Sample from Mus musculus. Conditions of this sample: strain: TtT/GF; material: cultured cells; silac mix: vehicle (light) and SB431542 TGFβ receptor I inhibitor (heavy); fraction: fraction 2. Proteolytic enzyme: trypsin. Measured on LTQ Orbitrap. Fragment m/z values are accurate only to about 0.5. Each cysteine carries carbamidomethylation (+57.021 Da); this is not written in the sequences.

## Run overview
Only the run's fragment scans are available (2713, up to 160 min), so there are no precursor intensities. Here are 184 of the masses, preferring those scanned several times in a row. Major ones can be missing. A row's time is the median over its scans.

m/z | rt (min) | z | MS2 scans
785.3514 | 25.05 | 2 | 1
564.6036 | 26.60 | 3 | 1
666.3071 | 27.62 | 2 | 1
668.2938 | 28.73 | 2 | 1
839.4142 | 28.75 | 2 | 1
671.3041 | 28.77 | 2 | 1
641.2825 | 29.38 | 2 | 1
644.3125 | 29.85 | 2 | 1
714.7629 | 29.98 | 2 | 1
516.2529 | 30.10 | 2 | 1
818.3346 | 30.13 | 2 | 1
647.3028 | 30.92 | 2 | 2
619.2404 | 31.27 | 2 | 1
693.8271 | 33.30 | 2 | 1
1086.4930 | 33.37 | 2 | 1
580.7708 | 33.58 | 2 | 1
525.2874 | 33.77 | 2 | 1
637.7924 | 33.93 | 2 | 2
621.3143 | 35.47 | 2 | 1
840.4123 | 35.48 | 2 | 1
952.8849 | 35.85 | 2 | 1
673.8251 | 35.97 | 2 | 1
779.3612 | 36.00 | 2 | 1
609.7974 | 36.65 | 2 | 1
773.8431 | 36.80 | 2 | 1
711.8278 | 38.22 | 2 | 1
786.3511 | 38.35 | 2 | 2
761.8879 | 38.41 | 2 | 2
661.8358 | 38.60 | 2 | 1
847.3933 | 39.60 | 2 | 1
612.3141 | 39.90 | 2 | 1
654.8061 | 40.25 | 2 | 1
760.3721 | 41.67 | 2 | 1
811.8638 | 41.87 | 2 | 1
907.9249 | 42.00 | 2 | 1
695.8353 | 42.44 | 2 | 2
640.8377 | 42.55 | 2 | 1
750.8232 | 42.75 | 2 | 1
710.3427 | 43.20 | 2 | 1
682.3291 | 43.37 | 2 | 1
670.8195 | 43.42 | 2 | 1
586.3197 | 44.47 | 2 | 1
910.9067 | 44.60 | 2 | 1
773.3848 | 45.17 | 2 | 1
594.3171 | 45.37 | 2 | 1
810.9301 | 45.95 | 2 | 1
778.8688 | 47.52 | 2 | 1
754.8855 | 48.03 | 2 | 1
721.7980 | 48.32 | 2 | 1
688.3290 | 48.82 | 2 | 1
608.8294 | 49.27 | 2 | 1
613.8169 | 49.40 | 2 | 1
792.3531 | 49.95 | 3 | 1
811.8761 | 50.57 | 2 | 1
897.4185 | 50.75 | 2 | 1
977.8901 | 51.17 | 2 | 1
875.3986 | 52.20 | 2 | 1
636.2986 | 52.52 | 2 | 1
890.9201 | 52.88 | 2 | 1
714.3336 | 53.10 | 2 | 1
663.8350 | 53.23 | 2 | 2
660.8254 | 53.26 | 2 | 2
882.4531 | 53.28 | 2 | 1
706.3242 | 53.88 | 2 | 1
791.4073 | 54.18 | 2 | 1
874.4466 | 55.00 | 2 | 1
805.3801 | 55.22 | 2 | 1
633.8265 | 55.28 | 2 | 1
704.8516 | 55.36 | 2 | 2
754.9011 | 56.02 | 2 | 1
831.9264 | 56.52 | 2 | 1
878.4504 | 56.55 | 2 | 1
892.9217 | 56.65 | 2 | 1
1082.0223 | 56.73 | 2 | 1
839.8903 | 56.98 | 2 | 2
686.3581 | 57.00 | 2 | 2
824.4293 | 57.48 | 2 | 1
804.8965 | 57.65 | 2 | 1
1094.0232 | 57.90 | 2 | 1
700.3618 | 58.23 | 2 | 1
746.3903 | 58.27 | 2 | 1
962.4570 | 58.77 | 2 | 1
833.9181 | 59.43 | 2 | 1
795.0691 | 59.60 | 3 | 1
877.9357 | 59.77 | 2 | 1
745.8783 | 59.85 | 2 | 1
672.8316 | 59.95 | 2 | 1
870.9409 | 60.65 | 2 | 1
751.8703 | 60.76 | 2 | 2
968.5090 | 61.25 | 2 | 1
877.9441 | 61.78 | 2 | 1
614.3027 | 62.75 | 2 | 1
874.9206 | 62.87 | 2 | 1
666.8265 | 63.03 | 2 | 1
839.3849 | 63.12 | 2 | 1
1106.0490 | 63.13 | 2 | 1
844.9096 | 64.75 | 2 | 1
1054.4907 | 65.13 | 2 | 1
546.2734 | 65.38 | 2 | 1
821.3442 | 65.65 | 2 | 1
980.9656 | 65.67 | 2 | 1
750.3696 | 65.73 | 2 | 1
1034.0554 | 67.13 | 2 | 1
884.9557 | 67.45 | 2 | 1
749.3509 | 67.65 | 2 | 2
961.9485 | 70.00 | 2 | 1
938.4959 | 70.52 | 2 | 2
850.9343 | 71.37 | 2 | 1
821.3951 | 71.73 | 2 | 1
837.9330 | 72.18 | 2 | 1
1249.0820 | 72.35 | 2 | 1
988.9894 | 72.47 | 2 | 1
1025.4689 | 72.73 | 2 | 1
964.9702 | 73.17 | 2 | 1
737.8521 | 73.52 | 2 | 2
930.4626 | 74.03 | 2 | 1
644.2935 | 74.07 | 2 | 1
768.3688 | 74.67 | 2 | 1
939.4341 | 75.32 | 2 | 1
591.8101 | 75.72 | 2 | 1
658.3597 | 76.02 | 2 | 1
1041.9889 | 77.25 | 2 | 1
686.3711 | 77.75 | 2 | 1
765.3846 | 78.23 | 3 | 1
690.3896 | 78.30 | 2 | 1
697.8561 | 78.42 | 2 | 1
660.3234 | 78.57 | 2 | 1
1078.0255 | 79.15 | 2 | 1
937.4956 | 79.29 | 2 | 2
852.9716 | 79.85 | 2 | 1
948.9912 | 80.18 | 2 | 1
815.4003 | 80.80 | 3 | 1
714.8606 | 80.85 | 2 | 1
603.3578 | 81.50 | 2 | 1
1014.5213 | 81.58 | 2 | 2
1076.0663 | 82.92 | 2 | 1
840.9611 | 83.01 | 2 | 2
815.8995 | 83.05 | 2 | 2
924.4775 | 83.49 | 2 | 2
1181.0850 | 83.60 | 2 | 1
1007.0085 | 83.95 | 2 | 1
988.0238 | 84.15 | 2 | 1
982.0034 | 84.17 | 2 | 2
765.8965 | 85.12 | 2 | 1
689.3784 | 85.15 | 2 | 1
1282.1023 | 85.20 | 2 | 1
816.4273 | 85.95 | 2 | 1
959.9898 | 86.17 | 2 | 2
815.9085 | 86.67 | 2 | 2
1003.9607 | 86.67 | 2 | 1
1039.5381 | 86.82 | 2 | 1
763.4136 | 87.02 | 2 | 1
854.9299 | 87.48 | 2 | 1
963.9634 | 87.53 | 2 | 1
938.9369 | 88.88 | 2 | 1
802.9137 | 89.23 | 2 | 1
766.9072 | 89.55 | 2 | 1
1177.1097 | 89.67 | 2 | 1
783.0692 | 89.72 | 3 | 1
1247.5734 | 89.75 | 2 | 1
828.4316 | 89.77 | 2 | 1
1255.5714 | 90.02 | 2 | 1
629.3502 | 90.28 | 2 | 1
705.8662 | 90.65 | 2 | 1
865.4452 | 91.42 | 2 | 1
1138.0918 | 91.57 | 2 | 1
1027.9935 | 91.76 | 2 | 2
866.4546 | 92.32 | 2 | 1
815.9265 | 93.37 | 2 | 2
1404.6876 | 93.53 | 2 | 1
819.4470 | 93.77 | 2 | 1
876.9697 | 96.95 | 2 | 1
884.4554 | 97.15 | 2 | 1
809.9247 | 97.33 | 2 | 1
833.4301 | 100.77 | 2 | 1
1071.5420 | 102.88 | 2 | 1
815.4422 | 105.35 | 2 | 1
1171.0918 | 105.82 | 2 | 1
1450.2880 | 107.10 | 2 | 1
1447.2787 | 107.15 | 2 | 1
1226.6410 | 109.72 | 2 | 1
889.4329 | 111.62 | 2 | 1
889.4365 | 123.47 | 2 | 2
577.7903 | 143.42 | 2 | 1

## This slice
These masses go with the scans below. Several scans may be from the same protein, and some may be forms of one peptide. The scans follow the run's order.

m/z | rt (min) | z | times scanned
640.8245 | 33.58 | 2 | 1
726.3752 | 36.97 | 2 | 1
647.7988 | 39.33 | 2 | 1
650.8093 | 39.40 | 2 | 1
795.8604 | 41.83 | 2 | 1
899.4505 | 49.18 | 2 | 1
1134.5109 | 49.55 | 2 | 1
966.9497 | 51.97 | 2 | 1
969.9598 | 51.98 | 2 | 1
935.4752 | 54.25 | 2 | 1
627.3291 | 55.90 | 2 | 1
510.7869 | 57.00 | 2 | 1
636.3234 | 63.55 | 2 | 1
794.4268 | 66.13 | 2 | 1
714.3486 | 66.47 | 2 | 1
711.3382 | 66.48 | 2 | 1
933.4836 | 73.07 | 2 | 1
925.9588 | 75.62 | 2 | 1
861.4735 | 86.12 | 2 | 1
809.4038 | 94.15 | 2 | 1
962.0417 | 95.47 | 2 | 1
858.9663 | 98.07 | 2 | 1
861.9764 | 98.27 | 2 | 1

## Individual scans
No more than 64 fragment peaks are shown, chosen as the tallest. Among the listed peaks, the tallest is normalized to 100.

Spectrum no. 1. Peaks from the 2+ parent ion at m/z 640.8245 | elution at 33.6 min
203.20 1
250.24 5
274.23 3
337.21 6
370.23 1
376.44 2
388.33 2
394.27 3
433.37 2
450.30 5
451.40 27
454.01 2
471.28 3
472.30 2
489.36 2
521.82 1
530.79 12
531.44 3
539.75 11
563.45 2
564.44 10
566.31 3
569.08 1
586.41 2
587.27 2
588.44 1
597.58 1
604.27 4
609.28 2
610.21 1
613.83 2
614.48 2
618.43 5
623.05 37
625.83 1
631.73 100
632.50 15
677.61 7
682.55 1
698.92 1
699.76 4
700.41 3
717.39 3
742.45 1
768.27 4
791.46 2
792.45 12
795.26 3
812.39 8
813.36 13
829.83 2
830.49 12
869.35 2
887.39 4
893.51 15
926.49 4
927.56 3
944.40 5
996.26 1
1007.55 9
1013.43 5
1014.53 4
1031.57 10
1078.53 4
Fragment assignments: 250.24 -> y2; 337.21 -> y3; 394.27 -> y4; 451.40 -> y5; 564.44 -> y6; 677.61 -> y7; 792.45 -> y8; 893.51 -> y9; 1007.55 -> y10; 1078.53 -> y11; 539.75 -> y11++; 274.23 -> b3; 489.36 -> b5; 604.27 -> b6; 717.39 -> b7; 830.49 -> b8; 887.39 -> b9; 944.40 -> b10; 1031.57 -> b11; 433.37 -> y5-H2O; 530.79 -> y11-H2O++; 471.28 -> b5-H2O; 700.41 -> b7-NH3; 812.39 -> b8-H2O; 813.36 -> b8-NH3; 926.49 -> b10-H2O; 1013.43 -> b11-H2O; 631.73 -> p-H2O++
Best hit: SDANTDLIGGSPK(+6) (prob. 99%)

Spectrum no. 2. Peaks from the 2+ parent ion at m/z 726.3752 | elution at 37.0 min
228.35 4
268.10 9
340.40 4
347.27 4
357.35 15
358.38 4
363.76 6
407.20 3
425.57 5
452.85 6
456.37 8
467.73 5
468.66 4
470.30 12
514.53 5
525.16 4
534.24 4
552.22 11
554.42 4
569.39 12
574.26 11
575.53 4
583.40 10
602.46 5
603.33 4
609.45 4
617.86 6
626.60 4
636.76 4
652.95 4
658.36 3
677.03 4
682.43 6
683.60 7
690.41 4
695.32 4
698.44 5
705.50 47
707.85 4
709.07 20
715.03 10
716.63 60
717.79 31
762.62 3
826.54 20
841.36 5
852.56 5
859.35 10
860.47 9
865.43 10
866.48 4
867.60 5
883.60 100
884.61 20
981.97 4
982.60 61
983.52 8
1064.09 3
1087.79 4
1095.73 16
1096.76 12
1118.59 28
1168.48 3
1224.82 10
Fragment assignments: 268.10 -> y2; 583.40 -> y5; 826.54 -> y7; 883.60 -> y8; 982.60 -> y9; 1095.73 -> y10; 1224.82 -> y11; 228.35 -> b2; 357.35 -> b3; 470.30 -> b4; 569.39 -> b5; 626.60 -> b6; 865.43 -> y8-H2O; 340.40 -> b3-NH3; 552.22 -> b5-NH3; 609.45 -> b6-NH3; 852.56 -> b8-NH3; 358.38 -> b3 isotope; 884.61 -> y8 isotope; 983.52 -> y9 isotope; 1096.76 -> y10 isotope
Best hit: LNEIVGNEDTVSR(+6) (prob. 99%)

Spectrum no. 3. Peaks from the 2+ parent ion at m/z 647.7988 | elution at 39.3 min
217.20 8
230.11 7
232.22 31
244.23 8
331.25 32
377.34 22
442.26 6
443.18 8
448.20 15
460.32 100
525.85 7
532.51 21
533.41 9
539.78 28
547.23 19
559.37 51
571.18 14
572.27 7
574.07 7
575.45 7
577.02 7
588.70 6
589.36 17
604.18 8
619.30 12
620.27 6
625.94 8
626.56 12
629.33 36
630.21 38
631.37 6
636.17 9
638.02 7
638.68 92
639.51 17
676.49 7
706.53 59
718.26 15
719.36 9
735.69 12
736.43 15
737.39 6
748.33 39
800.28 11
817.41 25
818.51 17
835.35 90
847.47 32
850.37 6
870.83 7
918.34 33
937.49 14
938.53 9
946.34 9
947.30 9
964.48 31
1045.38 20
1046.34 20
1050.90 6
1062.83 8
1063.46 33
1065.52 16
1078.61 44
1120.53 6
Fragment assignments: 232.22 -> y2; 559.37 -> y5; 706.53 -> y6; 1078.61 -> y9; 539.78 -> y9++; 217.20 -> b2; 589.36 -> b5; 736.43 -> b6; 1063.46 -> b9; 1120.53 -> b10; 443.18 -> b4-NH3; 571.18 -> b5-H2O; 718.26 -> b6-H2O; 1045.38 -> b9-H2O; 331.25 -> y3 or b3; 460.32 -> y4 or b4; 817.41 -> b7-H2O or y7-H2O; 835.35 -> y7 or b7; 946.34 -> b8-H2O or y8-H2O; 964.48 -> y8 or b8; 638.68 -> p-H2O++; 737.39 -> b6 isotope
Best hit: SENEEFVEVGR (prob. 99%)

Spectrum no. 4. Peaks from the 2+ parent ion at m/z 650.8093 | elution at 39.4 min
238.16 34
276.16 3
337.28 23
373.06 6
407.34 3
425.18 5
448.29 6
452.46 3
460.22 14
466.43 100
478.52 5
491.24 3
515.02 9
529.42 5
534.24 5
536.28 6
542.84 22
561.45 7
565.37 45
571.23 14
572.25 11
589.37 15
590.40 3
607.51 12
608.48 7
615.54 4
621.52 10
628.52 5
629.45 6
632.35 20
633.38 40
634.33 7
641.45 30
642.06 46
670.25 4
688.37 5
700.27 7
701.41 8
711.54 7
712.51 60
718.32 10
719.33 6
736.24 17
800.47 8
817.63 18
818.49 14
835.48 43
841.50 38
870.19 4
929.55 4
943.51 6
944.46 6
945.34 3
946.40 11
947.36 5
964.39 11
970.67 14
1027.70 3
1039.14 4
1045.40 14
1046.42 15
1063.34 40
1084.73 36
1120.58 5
Against scan 3, the neutral mass is about 6.02 Da heavier. Recurring here: that scan's b5, b6, b9 and b10. Moved by the same mass, divided by the ion's charge: that scan's y2 to 238.16, y5 to 565.37, y6 to 712.51, y9 to 1084.73, y9++ to 542.84.
Fragment assignments: 238.16 -> y2; 337.28 -> y3; 466.43 -> y4; 565.37 -> y5; 712.51 -> y6; 841.50 -> y7; 970.67 -> y8; 1084.73 -> y9; 542.84 -> y9++; 607.51 -> y10++; 460.22 -> b4; 589.37 -> b5; 736.24 -> b6; 835.48 -> b7; 964.39 -> b8; 1063.34 -> b9; 1120.58 -> b10; 448.29 -> y4-H2O; 571.23 -> b5-H2O; 718.32 -> b6-H2O; 946.40 -> b8-H2O; 1045.40 -> b9-H2O; 1046.42 -> b9-NH3; 642.06 -> p-H2O++; 590.40 -> b5 isotope
Best hit: SENEEFVEVGR(+6) (prob. 99%)

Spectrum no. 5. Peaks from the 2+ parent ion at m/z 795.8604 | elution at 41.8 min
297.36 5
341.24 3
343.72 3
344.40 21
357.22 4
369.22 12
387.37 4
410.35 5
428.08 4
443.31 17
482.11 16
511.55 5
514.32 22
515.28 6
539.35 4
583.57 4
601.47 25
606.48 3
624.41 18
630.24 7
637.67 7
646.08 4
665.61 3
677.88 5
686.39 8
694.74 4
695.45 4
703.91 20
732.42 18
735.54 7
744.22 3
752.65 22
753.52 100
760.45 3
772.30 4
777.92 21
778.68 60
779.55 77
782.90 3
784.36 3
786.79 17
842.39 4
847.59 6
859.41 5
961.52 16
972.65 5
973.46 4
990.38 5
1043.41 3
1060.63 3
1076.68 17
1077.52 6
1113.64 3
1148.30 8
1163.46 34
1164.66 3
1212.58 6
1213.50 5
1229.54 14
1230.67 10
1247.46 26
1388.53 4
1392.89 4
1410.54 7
Fragment assignments: 344.40 -> y2; 443.31 -> y3; 514.32 -> y4; 601.47 -> y5; 732.42 -> y6; 847.59 -> y7; 961.52 -> y8; 1076.68 -> y9; 1163.46 -> y10; 703.91 -> y12++; 760.45 -> y13++; 428.08 -> b4; 630.24 -> b6; 744.22 -> b7; 859.41 -> b8; 990.38 -> b9; 1148.30 -> b11; 1247.46 -> b12; 1410.54 -> b13; 1388.53 -> y12-H2O; 410.35 -> b4-H2O; 842.39 -> b8-NH3; 1229.54 -> b12-H2O; 786.79 -> p-H2O++; 1230.67 -> b12-H2O isotope
Best hit: ALDQSDNDMSAVYR(+6) (prob. 99%)

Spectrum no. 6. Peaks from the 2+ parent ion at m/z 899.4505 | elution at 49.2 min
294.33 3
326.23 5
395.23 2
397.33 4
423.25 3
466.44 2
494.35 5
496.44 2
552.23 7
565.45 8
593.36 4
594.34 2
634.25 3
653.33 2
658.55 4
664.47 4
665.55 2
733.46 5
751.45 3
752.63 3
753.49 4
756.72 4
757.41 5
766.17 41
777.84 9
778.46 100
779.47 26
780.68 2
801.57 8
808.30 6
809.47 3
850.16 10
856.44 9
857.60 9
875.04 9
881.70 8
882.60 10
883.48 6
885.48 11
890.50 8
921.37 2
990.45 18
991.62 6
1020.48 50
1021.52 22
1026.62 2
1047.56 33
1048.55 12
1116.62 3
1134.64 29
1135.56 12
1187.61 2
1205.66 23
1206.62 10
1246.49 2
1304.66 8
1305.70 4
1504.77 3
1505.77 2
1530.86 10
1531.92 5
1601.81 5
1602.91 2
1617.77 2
Fragment assignments: 294.33 -> y2; 423.25 -> y3; 552.23 -> y4; 778.46 -> y6; 990.45 -> y8; 1047.56 -> y9; 1134.64 -> y10; 1205.66 -> y11; 1304.66 -> y12; 1530.86 -> y14; 766.17 -> y14++; 1601.81 -> y15; 801.57 -> y15++; 850.16 -> y16++; 494.35 -> b5; 593.36 -> b6; 664.47 -> b7; 751.45 -> b8; 1020.48 -> b11; 1504.77 -> b15; 1617.77 -> b16; 1116.62 -> y10-H2O; 1187.61 -> y11-H2O; 733.46 -> b8-H2O; 565.45 -> a6; 890.50 -> p-H2O++; 594.34 -> b6 isotope; 665.55 -> b7 isotope; 779.47 -> y6 isotope; 991.62 -> y8 isotope; 1021.52 -> b11 isotope; 1048.55 -> y9 isotope; 1135.56 -> y10 isotope; 1206.62 -> y11 isotope; 1305.70 -> y12 isotope; 1505.77 -> b15 isotope; 1531.92 -> y14 isotope; 1602.91 -> y15 isotope
Best hit: VPAPEVASGPDPEEEIR(+6) (prob. 99%)

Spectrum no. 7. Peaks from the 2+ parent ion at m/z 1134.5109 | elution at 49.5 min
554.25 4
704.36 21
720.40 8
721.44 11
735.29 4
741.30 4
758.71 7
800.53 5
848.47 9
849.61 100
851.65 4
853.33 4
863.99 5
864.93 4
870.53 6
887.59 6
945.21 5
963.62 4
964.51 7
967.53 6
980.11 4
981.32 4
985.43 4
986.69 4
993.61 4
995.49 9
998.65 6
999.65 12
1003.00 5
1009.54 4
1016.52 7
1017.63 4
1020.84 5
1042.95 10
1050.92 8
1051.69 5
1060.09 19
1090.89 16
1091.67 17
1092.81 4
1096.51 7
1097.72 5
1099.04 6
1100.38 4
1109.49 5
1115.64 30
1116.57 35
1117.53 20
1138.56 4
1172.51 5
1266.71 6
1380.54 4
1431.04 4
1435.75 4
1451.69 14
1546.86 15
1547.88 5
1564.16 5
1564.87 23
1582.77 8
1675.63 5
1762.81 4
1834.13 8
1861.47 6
Fragment assignments: 704.36 -> y6; 967.53 -> y8; 1096.51 -> y9; 1266.71 -> y11; 1451.69 -> y13; 1582.77 -> y14; 1172.51 -> b12; 1435.75 -> b14; 1564.87 -> b15; 995.49 -> b19++; 1060.09 -> b20++; 870.53 -> b9-H2O; 985.43 -> b10-NH3; 1546.86 -> b15-H2O
Best hit: LNEGNSAMANGIEK(+6)EPEAQEM (prob. 99%)

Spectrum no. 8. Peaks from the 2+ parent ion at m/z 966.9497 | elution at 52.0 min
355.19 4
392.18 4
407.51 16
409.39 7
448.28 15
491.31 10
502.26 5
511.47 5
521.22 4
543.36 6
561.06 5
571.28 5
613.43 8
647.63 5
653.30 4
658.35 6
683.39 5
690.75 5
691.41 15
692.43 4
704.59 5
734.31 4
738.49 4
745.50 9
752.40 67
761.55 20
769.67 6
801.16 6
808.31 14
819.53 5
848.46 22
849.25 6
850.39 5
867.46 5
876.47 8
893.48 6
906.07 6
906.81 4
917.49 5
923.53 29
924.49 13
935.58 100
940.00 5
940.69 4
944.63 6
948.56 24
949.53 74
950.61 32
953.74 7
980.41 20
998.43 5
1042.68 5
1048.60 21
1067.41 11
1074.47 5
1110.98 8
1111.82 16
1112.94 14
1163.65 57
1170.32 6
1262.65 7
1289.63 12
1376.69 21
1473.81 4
Fragment assignments: 491.31 -> y4; 761.55 -> y8; 848.46 -> y9; 935.58 -> y10; 1048.60 -> y11; 1163.65 -> y12; 1262.65 -> y13; 1376.69 -> y14; 998.43 -> b9; 917.49 -> y10-H2O; 653.30 -> b6-H2O; 752.40 -> b7-H2O; 867.46 -> b8-H2O; 980.41 -> b9-H2O; 1067.41 -> b10-H2O
Best hit: EPNSENVDISSGGGVTGWK (prob. 99%)

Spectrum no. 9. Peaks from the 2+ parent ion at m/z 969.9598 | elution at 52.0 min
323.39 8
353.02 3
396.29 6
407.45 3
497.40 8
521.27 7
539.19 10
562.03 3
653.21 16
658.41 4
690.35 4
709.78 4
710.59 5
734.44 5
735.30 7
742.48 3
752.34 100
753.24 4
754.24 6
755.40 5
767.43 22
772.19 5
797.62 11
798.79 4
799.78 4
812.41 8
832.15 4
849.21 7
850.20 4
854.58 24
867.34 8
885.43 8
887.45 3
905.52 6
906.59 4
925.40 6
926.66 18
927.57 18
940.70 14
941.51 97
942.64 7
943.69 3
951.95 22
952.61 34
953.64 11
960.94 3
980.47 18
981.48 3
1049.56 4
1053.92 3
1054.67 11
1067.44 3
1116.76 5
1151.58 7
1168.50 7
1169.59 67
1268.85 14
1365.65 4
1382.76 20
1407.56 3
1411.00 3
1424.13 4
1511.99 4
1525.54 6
Relative to scan 8, this peptide measures about 6.02 Da heavier. Moved by the same mass: scan 8's y4 to 497.40, y8 to 767.43, y9 to 854.58, y10 to 941.51, y11 to 1054.67.
Fragment assignments: 396.29 -> y3; 497.40 -> y4; 710.59 -> y7; 767.43 -> y8; 854.58 -> y9; 941.51 -> y10; 1054.67 -> y11; 1169.59 -> y12; 1268.85 -> y13; 1382.76 -> y14; 1511.99 -> y15; 905.52 -> y18++; 885.43 -> b8; 1151.58 -> y12-H2O; 1365.65 -> y14-NH3; 323.39 -> b3-H2O; 539.19 -> b5-H2O; 752.34 -> b7-H2O; 867.34 -> b8-H2O; 980.47 -> b9-H2O; 1067.44 -> b10-H2O; 742.48 -> a7; 653.21 -> b6-H2O or y6; 942.64 -> y10 isotope
Best hit: EPNSENVDISSGGGVTGWK(+6) (prob. 99%)

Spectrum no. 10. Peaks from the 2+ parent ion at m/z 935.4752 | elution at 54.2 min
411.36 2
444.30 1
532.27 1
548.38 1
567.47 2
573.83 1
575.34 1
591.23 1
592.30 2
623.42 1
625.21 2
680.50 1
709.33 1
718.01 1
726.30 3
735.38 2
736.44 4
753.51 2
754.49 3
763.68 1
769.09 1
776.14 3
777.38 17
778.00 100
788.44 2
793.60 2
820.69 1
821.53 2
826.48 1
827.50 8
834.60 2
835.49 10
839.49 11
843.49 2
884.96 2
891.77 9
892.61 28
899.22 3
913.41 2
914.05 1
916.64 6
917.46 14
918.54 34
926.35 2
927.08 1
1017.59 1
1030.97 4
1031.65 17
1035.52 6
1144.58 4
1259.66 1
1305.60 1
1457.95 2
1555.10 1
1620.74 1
Fragment assignments: 835.49 -> y7; 1031.65 -> y9; 1144.58 -> y10; 778.00 -> y14++; 827.50 -> y15++; 891.77 -> y16++; 726.30 -> b7; 839.49 -> b8; 1035.52 -> b10; 592.30 -> y5-NH3; 916.64 -> y8-H2O; 917.46 -> y8-NH3; 918.54 -> b9-H2O; 926.35 -> p-H2O++
Best hit: SEVPPTDIPVPEETEPK(+6) (prob. 99%)

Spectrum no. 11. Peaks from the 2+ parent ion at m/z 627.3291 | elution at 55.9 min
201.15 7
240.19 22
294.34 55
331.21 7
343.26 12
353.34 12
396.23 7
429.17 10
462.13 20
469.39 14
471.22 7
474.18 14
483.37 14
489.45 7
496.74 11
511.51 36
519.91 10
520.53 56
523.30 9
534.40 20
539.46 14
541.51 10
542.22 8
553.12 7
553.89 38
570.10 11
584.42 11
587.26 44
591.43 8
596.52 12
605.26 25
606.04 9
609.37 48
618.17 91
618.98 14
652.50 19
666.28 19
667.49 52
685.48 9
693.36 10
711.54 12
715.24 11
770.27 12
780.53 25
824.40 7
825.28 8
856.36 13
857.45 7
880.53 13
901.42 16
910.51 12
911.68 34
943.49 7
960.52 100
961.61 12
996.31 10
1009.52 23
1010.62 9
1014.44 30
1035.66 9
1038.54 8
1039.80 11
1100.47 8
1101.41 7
Fragment assignments: 240.19 -> y2; 353.34 -> y3; 539.46 -> y5; 667.49 -> y6; 780.53 -> y7; 911.68 -> y8; 1039.80 -> y9; 520.53 -> y9++; 343.26 -> b3; 474.18 -> b4; 587.26 -> b5; 715.24 -> b6; 901.42 -> b8; 1014.44 -> b9; 570.10 -> y10++ or b5-NH3; 618.17 -> p-H2O++
Best hit: DVQMLQDAISK(+6) (prob. 99%)

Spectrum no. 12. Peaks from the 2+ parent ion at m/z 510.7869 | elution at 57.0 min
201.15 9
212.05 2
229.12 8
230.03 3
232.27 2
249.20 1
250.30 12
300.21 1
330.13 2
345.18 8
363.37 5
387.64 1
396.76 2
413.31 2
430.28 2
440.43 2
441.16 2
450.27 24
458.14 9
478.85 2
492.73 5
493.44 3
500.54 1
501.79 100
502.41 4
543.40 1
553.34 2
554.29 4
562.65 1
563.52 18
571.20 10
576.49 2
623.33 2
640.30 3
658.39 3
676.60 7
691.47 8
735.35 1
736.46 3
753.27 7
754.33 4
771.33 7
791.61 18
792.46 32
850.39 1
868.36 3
Fragment assignments: 250.30 -> y2; 363.37 -> y3; 450.27 -> y4; 563.52 -> y5; 676.60 -> y6; 791.61 -> y7; 345.18 -> b3; 458.14 -> b4; 571.20 -> b5; 658.39 -> b6; 771.33 -> b7; 868.36 -> b8; 441.16 -> b4-NH3; 554.29 -> b5-NH3; 640.30 -> b6-H2O; 430.28 -> a4; 501.79 -> p-H2O++
Best hit: DNDLISLPK(+6) (prob. 99%)

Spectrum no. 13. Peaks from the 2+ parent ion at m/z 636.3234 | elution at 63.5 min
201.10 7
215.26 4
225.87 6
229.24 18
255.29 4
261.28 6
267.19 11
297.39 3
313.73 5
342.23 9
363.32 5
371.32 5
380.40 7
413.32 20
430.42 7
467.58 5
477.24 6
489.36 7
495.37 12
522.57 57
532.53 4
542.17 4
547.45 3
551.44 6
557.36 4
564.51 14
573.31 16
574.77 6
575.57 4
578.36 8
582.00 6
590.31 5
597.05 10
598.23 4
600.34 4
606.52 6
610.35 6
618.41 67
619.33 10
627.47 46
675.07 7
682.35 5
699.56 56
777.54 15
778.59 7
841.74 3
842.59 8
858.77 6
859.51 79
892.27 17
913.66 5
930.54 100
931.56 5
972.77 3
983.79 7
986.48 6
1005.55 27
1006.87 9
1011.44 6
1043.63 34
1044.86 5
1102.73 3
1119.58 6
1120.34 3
Fragment assignments: 267.19 -> y2; 380.40 -> y3; 495.37 -> y4; 699.56 -> y6; 859.51 -> y7; 430.42 -> y7++; 930.54 -> y8; 1043.63 -> y9; 522.57 -> y9++; 229.24 -> b2; 342.23 -> b3; 413.32 -> b4; 573.31 -> b5; 777.54 -> b7; 1005.55 -> b9; 1119.58 -> b10; 363.32 -> y3-NH3; 682.35 -> y6-NH3; 201.10 -> a2; 627.47 -> p-H2O++; 778.59 -> b7 isotope; 931.56 -> y8 isotope
Best hit: DIIACGFDINK(+6) (prob. 99%)

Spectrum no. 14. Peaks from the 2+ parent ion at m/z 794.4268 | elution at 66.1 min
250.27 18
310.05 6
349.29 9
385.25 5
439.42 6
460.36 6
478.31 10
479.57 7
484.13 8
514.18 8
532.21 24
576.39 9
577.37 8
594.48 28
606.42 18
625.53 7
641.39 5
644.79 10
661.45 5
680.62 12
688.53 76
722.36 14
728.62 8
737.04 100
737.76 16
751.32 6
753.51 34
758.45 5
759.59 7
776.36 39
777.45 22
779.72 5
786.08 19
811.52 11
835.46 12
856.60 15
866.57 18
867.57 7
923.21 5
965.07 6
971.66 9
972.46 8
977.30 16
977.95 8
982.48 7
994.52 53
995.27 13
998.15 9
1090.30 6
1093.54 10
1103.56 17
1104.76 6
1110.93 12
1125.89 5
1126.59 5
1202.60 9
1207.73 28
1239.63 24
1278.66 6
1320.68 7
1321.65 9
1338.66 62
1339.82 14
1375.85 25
Fragment assignments: 250.27 -> y2; 349.29 -> y3; 478.31 -> y4; 606.42 -> y5; 753.51 -> y6; 866.57 -> y7; 994.52 -> y8; 1207.73 -> y10; 1278.66 -> y11; 1375.85 -> y12; 688.53 -> y12++; 737.04 -> y13++; 310.05 -> b3; 594.48 -> b6; 722.36 -> b7; 835.46 -> b8; 982.48 -> b9; 1239.63 -> b11; 1338.66 -> b12; 460.36 -> y4-H2O; 576.39 -> b6-H2O; 1320.68 -> b12-H2O; 1321.65 -> b12-NH3; 1093.54 -> b10-NH3 or y9; 867.57 -> y7 isotope; 1339.82 -> b12 isotope
Best hit: DPPANVQLFQEVPK(+6) (prob. 99%)

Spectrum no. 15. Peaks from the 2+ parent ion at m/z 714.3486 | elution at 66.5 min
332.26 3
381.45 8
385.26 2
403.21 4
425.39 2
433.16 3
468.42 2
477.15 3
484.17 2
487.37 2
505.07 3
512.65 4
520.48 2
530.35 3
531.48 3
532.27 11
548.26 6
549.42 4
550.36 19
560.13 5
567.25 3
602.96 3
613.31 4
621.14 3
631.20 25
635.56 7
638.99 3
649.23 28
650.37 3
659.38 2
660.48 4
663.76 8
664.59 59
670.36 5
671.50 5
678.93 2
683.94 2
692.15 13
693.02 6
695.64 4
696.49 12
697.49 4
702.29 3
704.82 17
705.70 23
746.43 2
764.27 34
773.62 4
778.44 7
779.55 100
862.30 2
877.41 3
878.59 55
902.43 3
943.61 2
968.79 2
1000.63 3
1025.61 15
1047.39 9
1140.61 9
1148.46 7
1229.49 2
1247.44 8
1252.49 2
Fragment assignments: 567.25 -> y4; 664.59 -> y5; 779.55 -> y6; 878.59 -> y7; 1025.61 -> y8; 1140.61 -> y9; 403.21 -> b4; 649.23 -> b6; 764.27 -> b7; 1047.39 -> b9; 1148.46 -> b10; 1247.44 -> b11; 385.26 -> b4-H2O; 532.27 -> b5-H2O; 631.20 -> b6-H2O; 746.43 -> b7-H2O; 1229.49 -> b11-H2O; 550.36 -> b5 or y4-NH3; 705.70 -> p-H2O++; 650.37 -> b6 isotope
Best hit: ASEDFVDPWTVR(+6) (prob. 99%)

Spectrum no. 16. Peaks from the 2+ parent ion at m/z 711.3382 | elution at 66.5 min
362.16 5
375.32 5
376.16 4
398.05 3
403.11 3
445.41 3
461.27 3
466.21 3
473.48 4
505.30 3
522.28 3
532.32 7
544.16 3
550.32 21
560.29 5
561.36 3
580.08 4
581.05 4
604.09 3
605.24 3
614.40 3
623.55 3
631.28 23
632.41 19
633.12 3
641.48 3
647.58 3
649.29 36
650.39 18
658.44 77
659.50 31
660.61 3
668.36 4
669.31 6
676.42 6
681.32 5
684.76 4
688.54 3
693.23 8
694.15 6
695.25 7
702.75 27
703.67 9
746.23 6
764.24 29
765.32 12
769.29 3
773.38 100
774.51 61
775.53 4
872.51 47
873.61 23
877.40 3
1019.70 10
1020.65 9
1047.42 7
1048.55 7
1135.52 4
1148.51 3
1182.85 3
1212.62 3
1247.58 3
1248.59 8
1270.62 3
Compared with scan 15, the neutral mass is about 6.02 Da lighter. Shared peaks include that scan's b4, b6, b7, b9, b10 and b11. Shifted by that mass: scan 15's y4 to 561.36, y5 to 658.44, y6 to 773.38, y7 to 872.51, y8 to 1019.70.
Fragment assignments: 375.32 -> y3; 561.36 -> y4; 658.44 -> y5; 773.38 -> y6; 872.51 -> y7; 1019.70 -> y8; 403.11 -> b4; 550.32 -> b5; 649.29 -> b6; 764.24 -> b7; 1047.42 -> b9; 1148.51 -> b10; 1247.58 -> b11; 532.32 -> b5-H2O; 631.28 -> b6-H2O; 746.23 -> b7-H2O; 522.28 -> a5; 650.39 -> b6 isotope; 659.50 -> y5 isotope; 765.32 -> b7 isotope; 774.51 -> y6 isotope; 873.61 -> y7 isotope
Best hit: ASEDFVDPWTVR (prob. 99%)

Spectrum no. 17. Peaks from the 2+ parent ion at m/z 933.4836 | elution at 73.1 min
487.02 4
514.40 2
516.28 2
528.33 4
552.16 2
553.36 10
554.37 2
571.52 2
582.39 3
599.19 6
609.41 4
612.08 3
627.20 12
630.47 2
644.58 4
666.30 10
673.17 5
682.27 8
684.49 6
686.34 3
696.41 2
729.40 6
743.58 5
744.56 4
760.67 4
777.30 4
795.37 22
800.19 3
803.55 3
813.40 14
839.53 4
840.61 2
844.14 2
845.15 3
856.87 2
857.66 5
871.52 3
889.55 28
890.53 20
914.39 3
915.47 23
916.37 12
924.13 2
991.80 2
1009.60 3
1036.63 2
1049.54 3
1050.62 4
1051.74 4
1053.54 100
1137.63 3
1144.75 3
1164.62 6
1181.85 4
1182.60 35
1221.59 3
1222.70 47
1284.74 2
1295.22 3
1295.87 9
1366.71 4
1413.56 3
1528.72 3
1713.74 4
Fragment assignments: 582.39 -> y5; 729.40 -> y6; 1053.54 -> y9; 1182.60 -> y10; 1295.87 -> y11; 1366.71 -> y12; 571.52 -> b6; 684.49 -> b7; 813.40 -> b8; 1009.60 -> b10; 1137.63 -> b11; 1284.74 -> b12; 1413.56 -> b13; 1528.72 -> b14; 1713.74 -> b16; 839.53 -> y7-H2O; 1036.63 -> y9-NH3; 1164.62 -> y10-H2O; 553.36 -> b6-H2O; 666.30 -> b7-H2O; 795.37 -> b8-H2O; 554.37 -> b6-H2O isotope; 840.61 -> y7-H2O isotope
Best hit: LTVADALEPVQFEDGQK(+6) (prob. 99%)

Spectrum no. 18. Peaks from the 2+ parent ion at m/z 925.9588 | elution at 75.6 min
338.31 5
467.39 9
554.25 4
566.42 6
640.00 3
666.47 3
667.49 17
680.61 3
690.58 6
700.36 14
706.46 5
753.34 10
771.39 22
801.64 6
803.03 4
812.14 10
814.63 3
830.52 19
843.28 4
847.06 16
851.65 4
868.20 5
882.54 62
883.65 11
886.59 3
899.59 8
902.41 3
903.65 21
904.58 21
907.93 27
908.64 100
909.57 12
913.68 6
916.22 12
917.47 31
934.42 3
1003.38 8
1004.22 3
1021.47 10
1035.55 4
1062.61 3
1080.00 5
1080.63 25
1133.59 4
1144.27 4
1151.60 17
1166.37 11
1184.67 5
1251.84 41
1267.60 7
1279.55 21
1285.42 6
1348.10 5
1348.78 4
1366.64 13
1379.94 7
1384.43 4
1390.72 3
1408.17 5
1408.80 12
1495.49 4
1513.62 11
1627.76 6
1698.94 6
Fragment assignments: 338.31 -> y3; 467.39 -> y4; 566.42 -> y5; 667.49 -> y6; 830.52 -> y7; 917.47 -> y8; 1080.63 -> y9; 1151.60 -> y10; 1279.55 -> y11; 1408.80 -> y12; 812.14 -> y14++; 700.36 -> b6; 771.39 -> b7; 934.42 -> b8; 1021.47 -> b9; 1184.67 -> b10; 1285.42 -> b11; 1513.62 -> b13; 1627.76 -> b14; 1698.94 -> b15; 899.59 -> y8-H2O; 1062.61 -> y9-H2O; 1133.59 -> y10-H2O; 1390.72 -> y12-H2O; 554.25 -> b5-H2O; 753.34 -> b7-H2O; 1003.38 -> b9-H2O; 1166.37 -> b10-H2O; 1267.60 -> b11-H2O; 1366.64 -> b12-H2O; 1004.22 -> b9-H2O isotope
Best hit: DLTLEQAYSYTVENAK(+6) (prob. 99%)

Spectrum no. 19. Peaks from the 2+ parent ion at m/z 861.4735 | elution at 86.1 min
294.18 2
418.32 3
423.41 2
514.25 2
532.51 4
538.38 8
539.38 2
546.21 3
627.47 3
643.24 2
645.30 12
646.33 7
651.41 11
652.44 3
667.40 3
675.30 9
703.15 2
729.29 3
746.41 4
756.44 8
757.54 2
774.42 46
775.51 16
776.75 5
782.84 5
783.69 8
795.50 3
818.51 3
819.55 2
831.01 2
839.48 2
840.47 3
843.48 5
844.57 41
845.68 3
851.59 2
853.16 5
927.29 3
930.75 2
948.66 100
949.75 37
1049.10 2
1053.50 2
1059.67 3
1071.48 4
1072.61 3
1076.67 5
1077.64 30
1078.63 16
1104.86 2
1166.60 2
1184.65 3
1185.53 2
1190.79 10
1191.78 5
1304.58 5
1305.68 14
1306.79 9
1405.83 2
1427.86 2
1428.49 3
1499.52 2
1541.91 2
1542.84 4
Fragment assignments: 294.18 -> y2; 423.41 -> y3; 538.38 -> y4; 651.41 -> y5; 948.66 -> y8; 1077.64 -> y9; 1190.79 -> y10; 1305.68 -> y11; 703.15 -> y12++; 532.51 -> b5; 645.30 -> b6; 774.42 -> b7; 1071.48 -> b10; 1184.65 -> b11; 1541.91 -> b14; 1059.67 -> y9-H2O; 514.25 -> b5-H2O; 627.47 -> b6-H2O; 756.44 -> b7-H2O; 1053.50 -> b10-H2O; 1166.60 -> b11-H2O; 746.41 -> a7; 843.48 -> a8; 646.33 -> b6 isotope; 652.44 -> y5 isotope; 757.54 -> b7-H2O isotope; 775.51 -> b7 isotope; 949.75 -> y8 isotope; 1072.61 -> b10 isotope; 1078.63 -> y9 isotope; 1185.53 -> b11 isotope; 1191.78 -> y10 isotope; 1306.79 -> y11 isotope
Best hit: AVFVDLEPTVIDEIR(+6) (prob. 99%)

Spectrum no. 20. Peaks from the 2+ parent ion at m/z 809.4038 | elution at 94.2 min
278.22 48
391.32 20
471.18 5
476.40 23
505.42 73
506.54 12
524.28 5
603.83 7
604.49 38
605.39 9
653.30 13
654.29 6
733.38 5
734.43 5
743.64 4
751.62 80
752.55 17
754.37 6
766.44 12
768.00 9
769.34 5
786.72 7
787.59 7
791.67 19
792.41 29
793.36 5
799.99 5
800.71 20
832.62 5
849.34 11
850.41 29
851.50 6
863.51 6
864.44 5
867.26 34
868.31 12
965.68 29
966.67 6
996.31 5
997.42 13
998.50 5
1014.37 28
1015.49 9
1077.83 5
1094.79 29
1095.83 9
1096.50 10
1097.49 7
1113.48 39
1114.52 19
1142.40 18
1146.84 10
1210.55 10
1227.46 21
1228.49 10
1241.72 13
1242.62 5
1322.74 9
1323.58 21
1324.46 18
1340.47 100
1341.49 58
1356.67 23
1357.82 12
Fragment assignments: 278.22 -> y2; 391.32 -> y3; 505.42 -> y4; 604.49 -> y5; 751.62 -> y6; 965.68 -> y8; 1094.79 -> y9; 1241.72 -> y10; 1356.67 -> y11; 524.28 -> b4; 653.30 -> b5; 867.26 -> b7; 1014.37 -> b8; 1113.48 -> b9; 1227.46 -> b10; 1340.47 -> b11; 733.38 -> y6-H2O; 734.43 -> y6-NH3; 832.62 -> y7-H2O; 849.34 -> b7-H2O; 996.31 -> b8-H2O; 997.42 -> b8-NH3; 1096.50 -> b9-NH3; 1210.55 -> b10-NH3; 1322.74 -> b11-H2O; 1323.58 -> b11-NH3; 850.41 -> y7 or b7-NH3; 800.71 -> p-H2O++; 506.54 -> y4 isotope; 605.39 -> y5 isotope; 654.29 -> b5 isotope; 868.31 -> b7 isotope; 966.67 -> y8 isotope; 998.50 -> b8-NH3 isotope; 1015.49 -> b8 isotope; 1095.83 -> y9 isotope; 1097.49 -> b9-NH3 isotope; 1114.52 -> b9 isotope; 1228.49 -> b10 isotope; 1242.62 -> y10 isotope; 1324.46 -> b11-NH3 isotope; 1341.49 -> b11 isotope; 1357.82 -> y11 isotope
Best hit: NFDFEDVFVNIPR(+6) (prob. 99%)

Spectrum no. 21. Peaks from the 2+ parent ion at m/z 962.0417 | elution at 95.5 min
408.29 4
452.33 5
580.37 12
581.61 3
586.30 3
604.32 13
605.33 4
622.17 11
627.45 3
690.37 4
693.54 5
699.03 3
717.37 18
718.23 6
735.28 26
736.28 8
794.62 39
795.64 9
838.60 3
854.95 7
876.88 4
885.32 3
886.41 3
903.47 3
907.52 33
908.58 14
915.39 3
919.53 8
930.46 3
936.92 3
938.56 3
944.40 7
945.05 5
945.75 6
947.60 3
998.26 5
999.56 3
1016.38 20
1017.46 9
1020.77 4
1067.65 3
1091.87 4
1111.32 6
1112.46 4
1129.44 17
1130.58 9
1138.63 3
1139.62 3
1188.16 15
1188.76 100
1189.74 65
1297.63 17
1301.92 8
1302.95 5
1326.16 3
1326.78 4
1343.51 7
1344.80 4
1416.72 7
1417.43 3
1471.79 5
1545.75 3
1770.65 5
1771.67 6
Fragment assignments: 452.33 -> y4; 580.37 -> y5; 693.54 -> y6; 794.62 -> y7; 907.52 -> y8; 1188.76 -> y11; 1301.92 -> y12; 1416.72 -> y13; 1545.75 -> y14; 854.95 -> y15++; 622.17 -> b5; 735.28 -> b6; 903.47 -> b8; 1016.38 -> b9; 1129.44 -> b10; 1343.51 -> b12; 1471.79 -> b13; 604.32 -> b5-H2O; 717.37 -> b6-H2O; 885.32 -> b8-H2O; 605.33 -> b5-H2O isotope; 718.23 -> b6-H2O isotope; 736.28 -> b6 isotope; 795.64 -> y7 isotope; 908.58 -> y8 isotope; 1017.46 -> b9 isotope; 1130.58 -> b10 isotope; 1189.74 -> y11 isotope; 1302.95 -> y12 isotope
Best hit: ITYEDLPAIITIQDAIK(+6) (prob. 99%)

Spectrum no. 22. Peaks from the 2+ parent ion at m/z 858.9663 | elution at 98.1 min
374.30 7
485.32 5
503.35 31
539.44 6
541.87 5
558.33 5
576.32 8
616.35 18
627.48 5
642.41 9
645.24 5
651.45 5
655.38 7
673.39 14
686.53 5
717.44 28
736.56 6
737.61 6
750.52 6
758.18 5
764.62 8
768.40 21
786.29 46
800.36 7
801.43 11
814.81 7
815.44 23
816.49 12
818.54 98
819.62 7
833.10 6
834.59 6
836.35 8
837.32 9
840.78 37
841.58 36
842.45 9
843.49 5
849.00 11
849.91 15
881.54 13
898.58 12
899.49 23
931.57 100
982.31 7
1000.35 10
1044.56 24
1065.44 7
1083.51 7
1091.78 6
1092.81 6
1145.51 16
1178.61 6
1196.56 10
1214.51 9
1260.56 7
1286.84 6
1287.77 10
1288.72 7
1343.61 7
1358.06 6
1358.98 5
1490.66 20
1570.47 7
Fragment assignments: 374.30 -> y3; 503.35 -> y4; 616.35 -> y5; 717.44 -> y6; 818.54 -> y7; 931.57 -> y8; 1044.56 -> y9; 1145.51 -> y10; 1260.56 -> y11; 1490.66 -> y13; 673.39 -> b6; 786.29 -> b7; 899.49 -> b8; 1000.35 -> b9; 1214.51 -> b11; 1343.61 -> b12; 485.32 -> y4-H2O; 800.36 -> y7-H2O; 801.43 -> y7-NH3; 655.38 -> b6-H2O; 768.40 -> b7-H2O; 881.54 -> b8-H2O; 1083.51 -> b10-H2O; 1196.56 -> b11-H2O; 645.24 -> a6; 849.91 -> p-H2O++; 819.62 -> y7 isotope
Best hit: ILDDDTIITTLENLK (prob. 99%)

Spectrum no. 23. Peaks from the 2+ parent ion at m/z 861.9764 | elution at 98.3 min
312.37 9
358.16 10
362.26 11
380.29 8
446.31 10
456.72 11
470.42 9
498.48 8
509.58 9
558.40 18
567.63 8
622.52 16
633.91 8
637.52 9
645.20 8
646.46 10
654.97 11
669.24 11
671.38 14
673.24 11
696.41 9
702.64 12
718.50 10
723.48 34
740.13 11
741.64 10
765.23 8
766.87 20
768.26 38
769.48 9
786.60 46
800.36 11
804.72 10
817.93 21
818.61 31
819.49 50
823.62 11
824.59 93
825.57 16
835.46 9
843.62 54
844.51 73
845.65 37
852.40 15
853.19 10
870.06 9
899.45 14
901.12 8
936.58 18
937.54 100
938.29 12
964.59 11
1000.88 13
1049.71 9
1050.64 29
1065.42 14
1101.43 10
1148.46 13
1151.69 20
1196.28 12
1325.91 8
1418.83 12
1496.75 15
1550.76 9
Compared with scan 22, this peptide measures about 6.02 Da heavier. Recurring here: scan 22's b6, b7 and b8. Shifted by that mass: scan 22's y3 to 380.29, y5 to 622.52, y6 to 723.48, y7 to 824.59, y8 to 937.54.
Fragment assignments: 380.29 -> y3; 622.52 -> y5; 723.48 -> y6; 824.59 -> y7; 937.54 -> y8; 1050.64 -> y9; 1151.69 -> y10; 633.91 -> y11++; 1496.75 -> y13; 673.24 -> b6; 786.60 -> b7; 899.45 -> b8; 362.26 -> y3-H2O; 1325.91 -> b12-H2O; 645.20 -> a6; 825.57 -> y7 isotope
Best hit: ILDDDTIITTLENLK(+6) (prob. 99%)

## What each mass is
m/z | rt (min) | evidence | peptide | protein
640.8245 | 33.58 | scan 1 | SDANTDLIGGSPK(+6) | Slc16a1
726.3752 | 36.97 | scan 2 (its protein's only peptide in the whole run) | LNEIVGNEDTVSR(+6) | Rfc2 (rests on one peptide)
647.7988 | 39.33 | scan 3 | SENEEFVEVGR | Prkar1a
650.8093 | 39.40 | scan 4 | SENEEFVEVGR(+6) | Prkar1a
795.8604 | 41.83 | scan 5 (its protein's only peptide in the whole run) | ALDQSDNDMSAVYR(+6) | Glyr1 (rests on one peptide)
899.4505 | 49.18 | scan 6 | VPAPEVASGPDPEEEIR(+6) | Kank2
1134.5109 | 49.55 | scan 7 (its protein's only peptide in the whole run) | LNEGNSAMANGIEK(+6)EPEAQEM | Septin9 (rests on one peptide)
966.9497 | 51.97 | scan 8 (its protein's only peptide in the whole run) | EPNSENVDISSGGGVTGWK | Rab10 (rests on one peptide)
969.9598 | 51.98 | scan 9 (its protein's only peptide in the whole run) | EPNSENVDISSGGGVTGWK(+6) | Rab10 (rests on one peptide)
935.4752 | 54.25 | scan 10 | SEVPPTDIPVPEETEPK(+6) | Prkcsh
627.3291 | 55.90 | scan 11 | DVQMLQDAISK(+6) | Cdc37
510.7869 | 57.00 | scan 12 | DNDLISLPK(+6) | Rsu1
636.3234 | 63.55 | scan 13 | DIIACGFDINK(+6) | Wars1
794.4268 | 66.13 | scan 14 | DPPANVQLFQEVPK(+6) | Xdh
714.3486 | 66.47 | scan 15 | ASEDFVDPWTVR(+6) | Wars1
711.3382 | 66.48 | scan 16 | ASEDFVDPWTVR | Wars1
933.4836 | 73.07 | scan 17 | LTVADALEPVQFEDGQK(+6) | Prkar1a
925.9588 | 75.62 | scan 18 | DLTLEQAYSYTVENAK(+6) | Wars1
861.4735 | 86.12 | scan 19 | AVFVDLEPTVIDEIR(+6) | Tuba4a
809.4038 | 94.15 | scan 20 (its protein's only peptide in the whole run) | NFDFEDVFVNIPR(+6) | Ndufa9 (rests on one peptide)
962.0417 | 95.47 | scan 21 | ITYEDLPAIITIQDAIK(+6) | Xdh
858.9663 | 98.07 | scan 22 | ILDDDTIITTLENLK | Dync1h1
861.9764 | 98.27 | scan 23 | ILDDDTIITTLENLK(+6) | Dync1h1

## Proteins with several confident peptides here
- Scans 3, 4 and 17: 2 peptides of cAMP-dependent protein kinase type I-alpha regulatory subunit (Prkar1a, Q9DBC7). These scans cover residues 265-281 and 307-317 of its 381 residues.
- Scans 13, 15, 16 and 18: 3 peptides of Tryptophan--tRNA ligase, cytoplasmic (Wars1, P32921). These scans cover residues 84-95 and 209-235 of its 481 residues.
- Scans 14 and 21: 2 peptides of Xanthine dehydrogenase/oxidase (Xdh, Q00519). These scans cover residues 555-568 and 690-706 of its 1335 residues.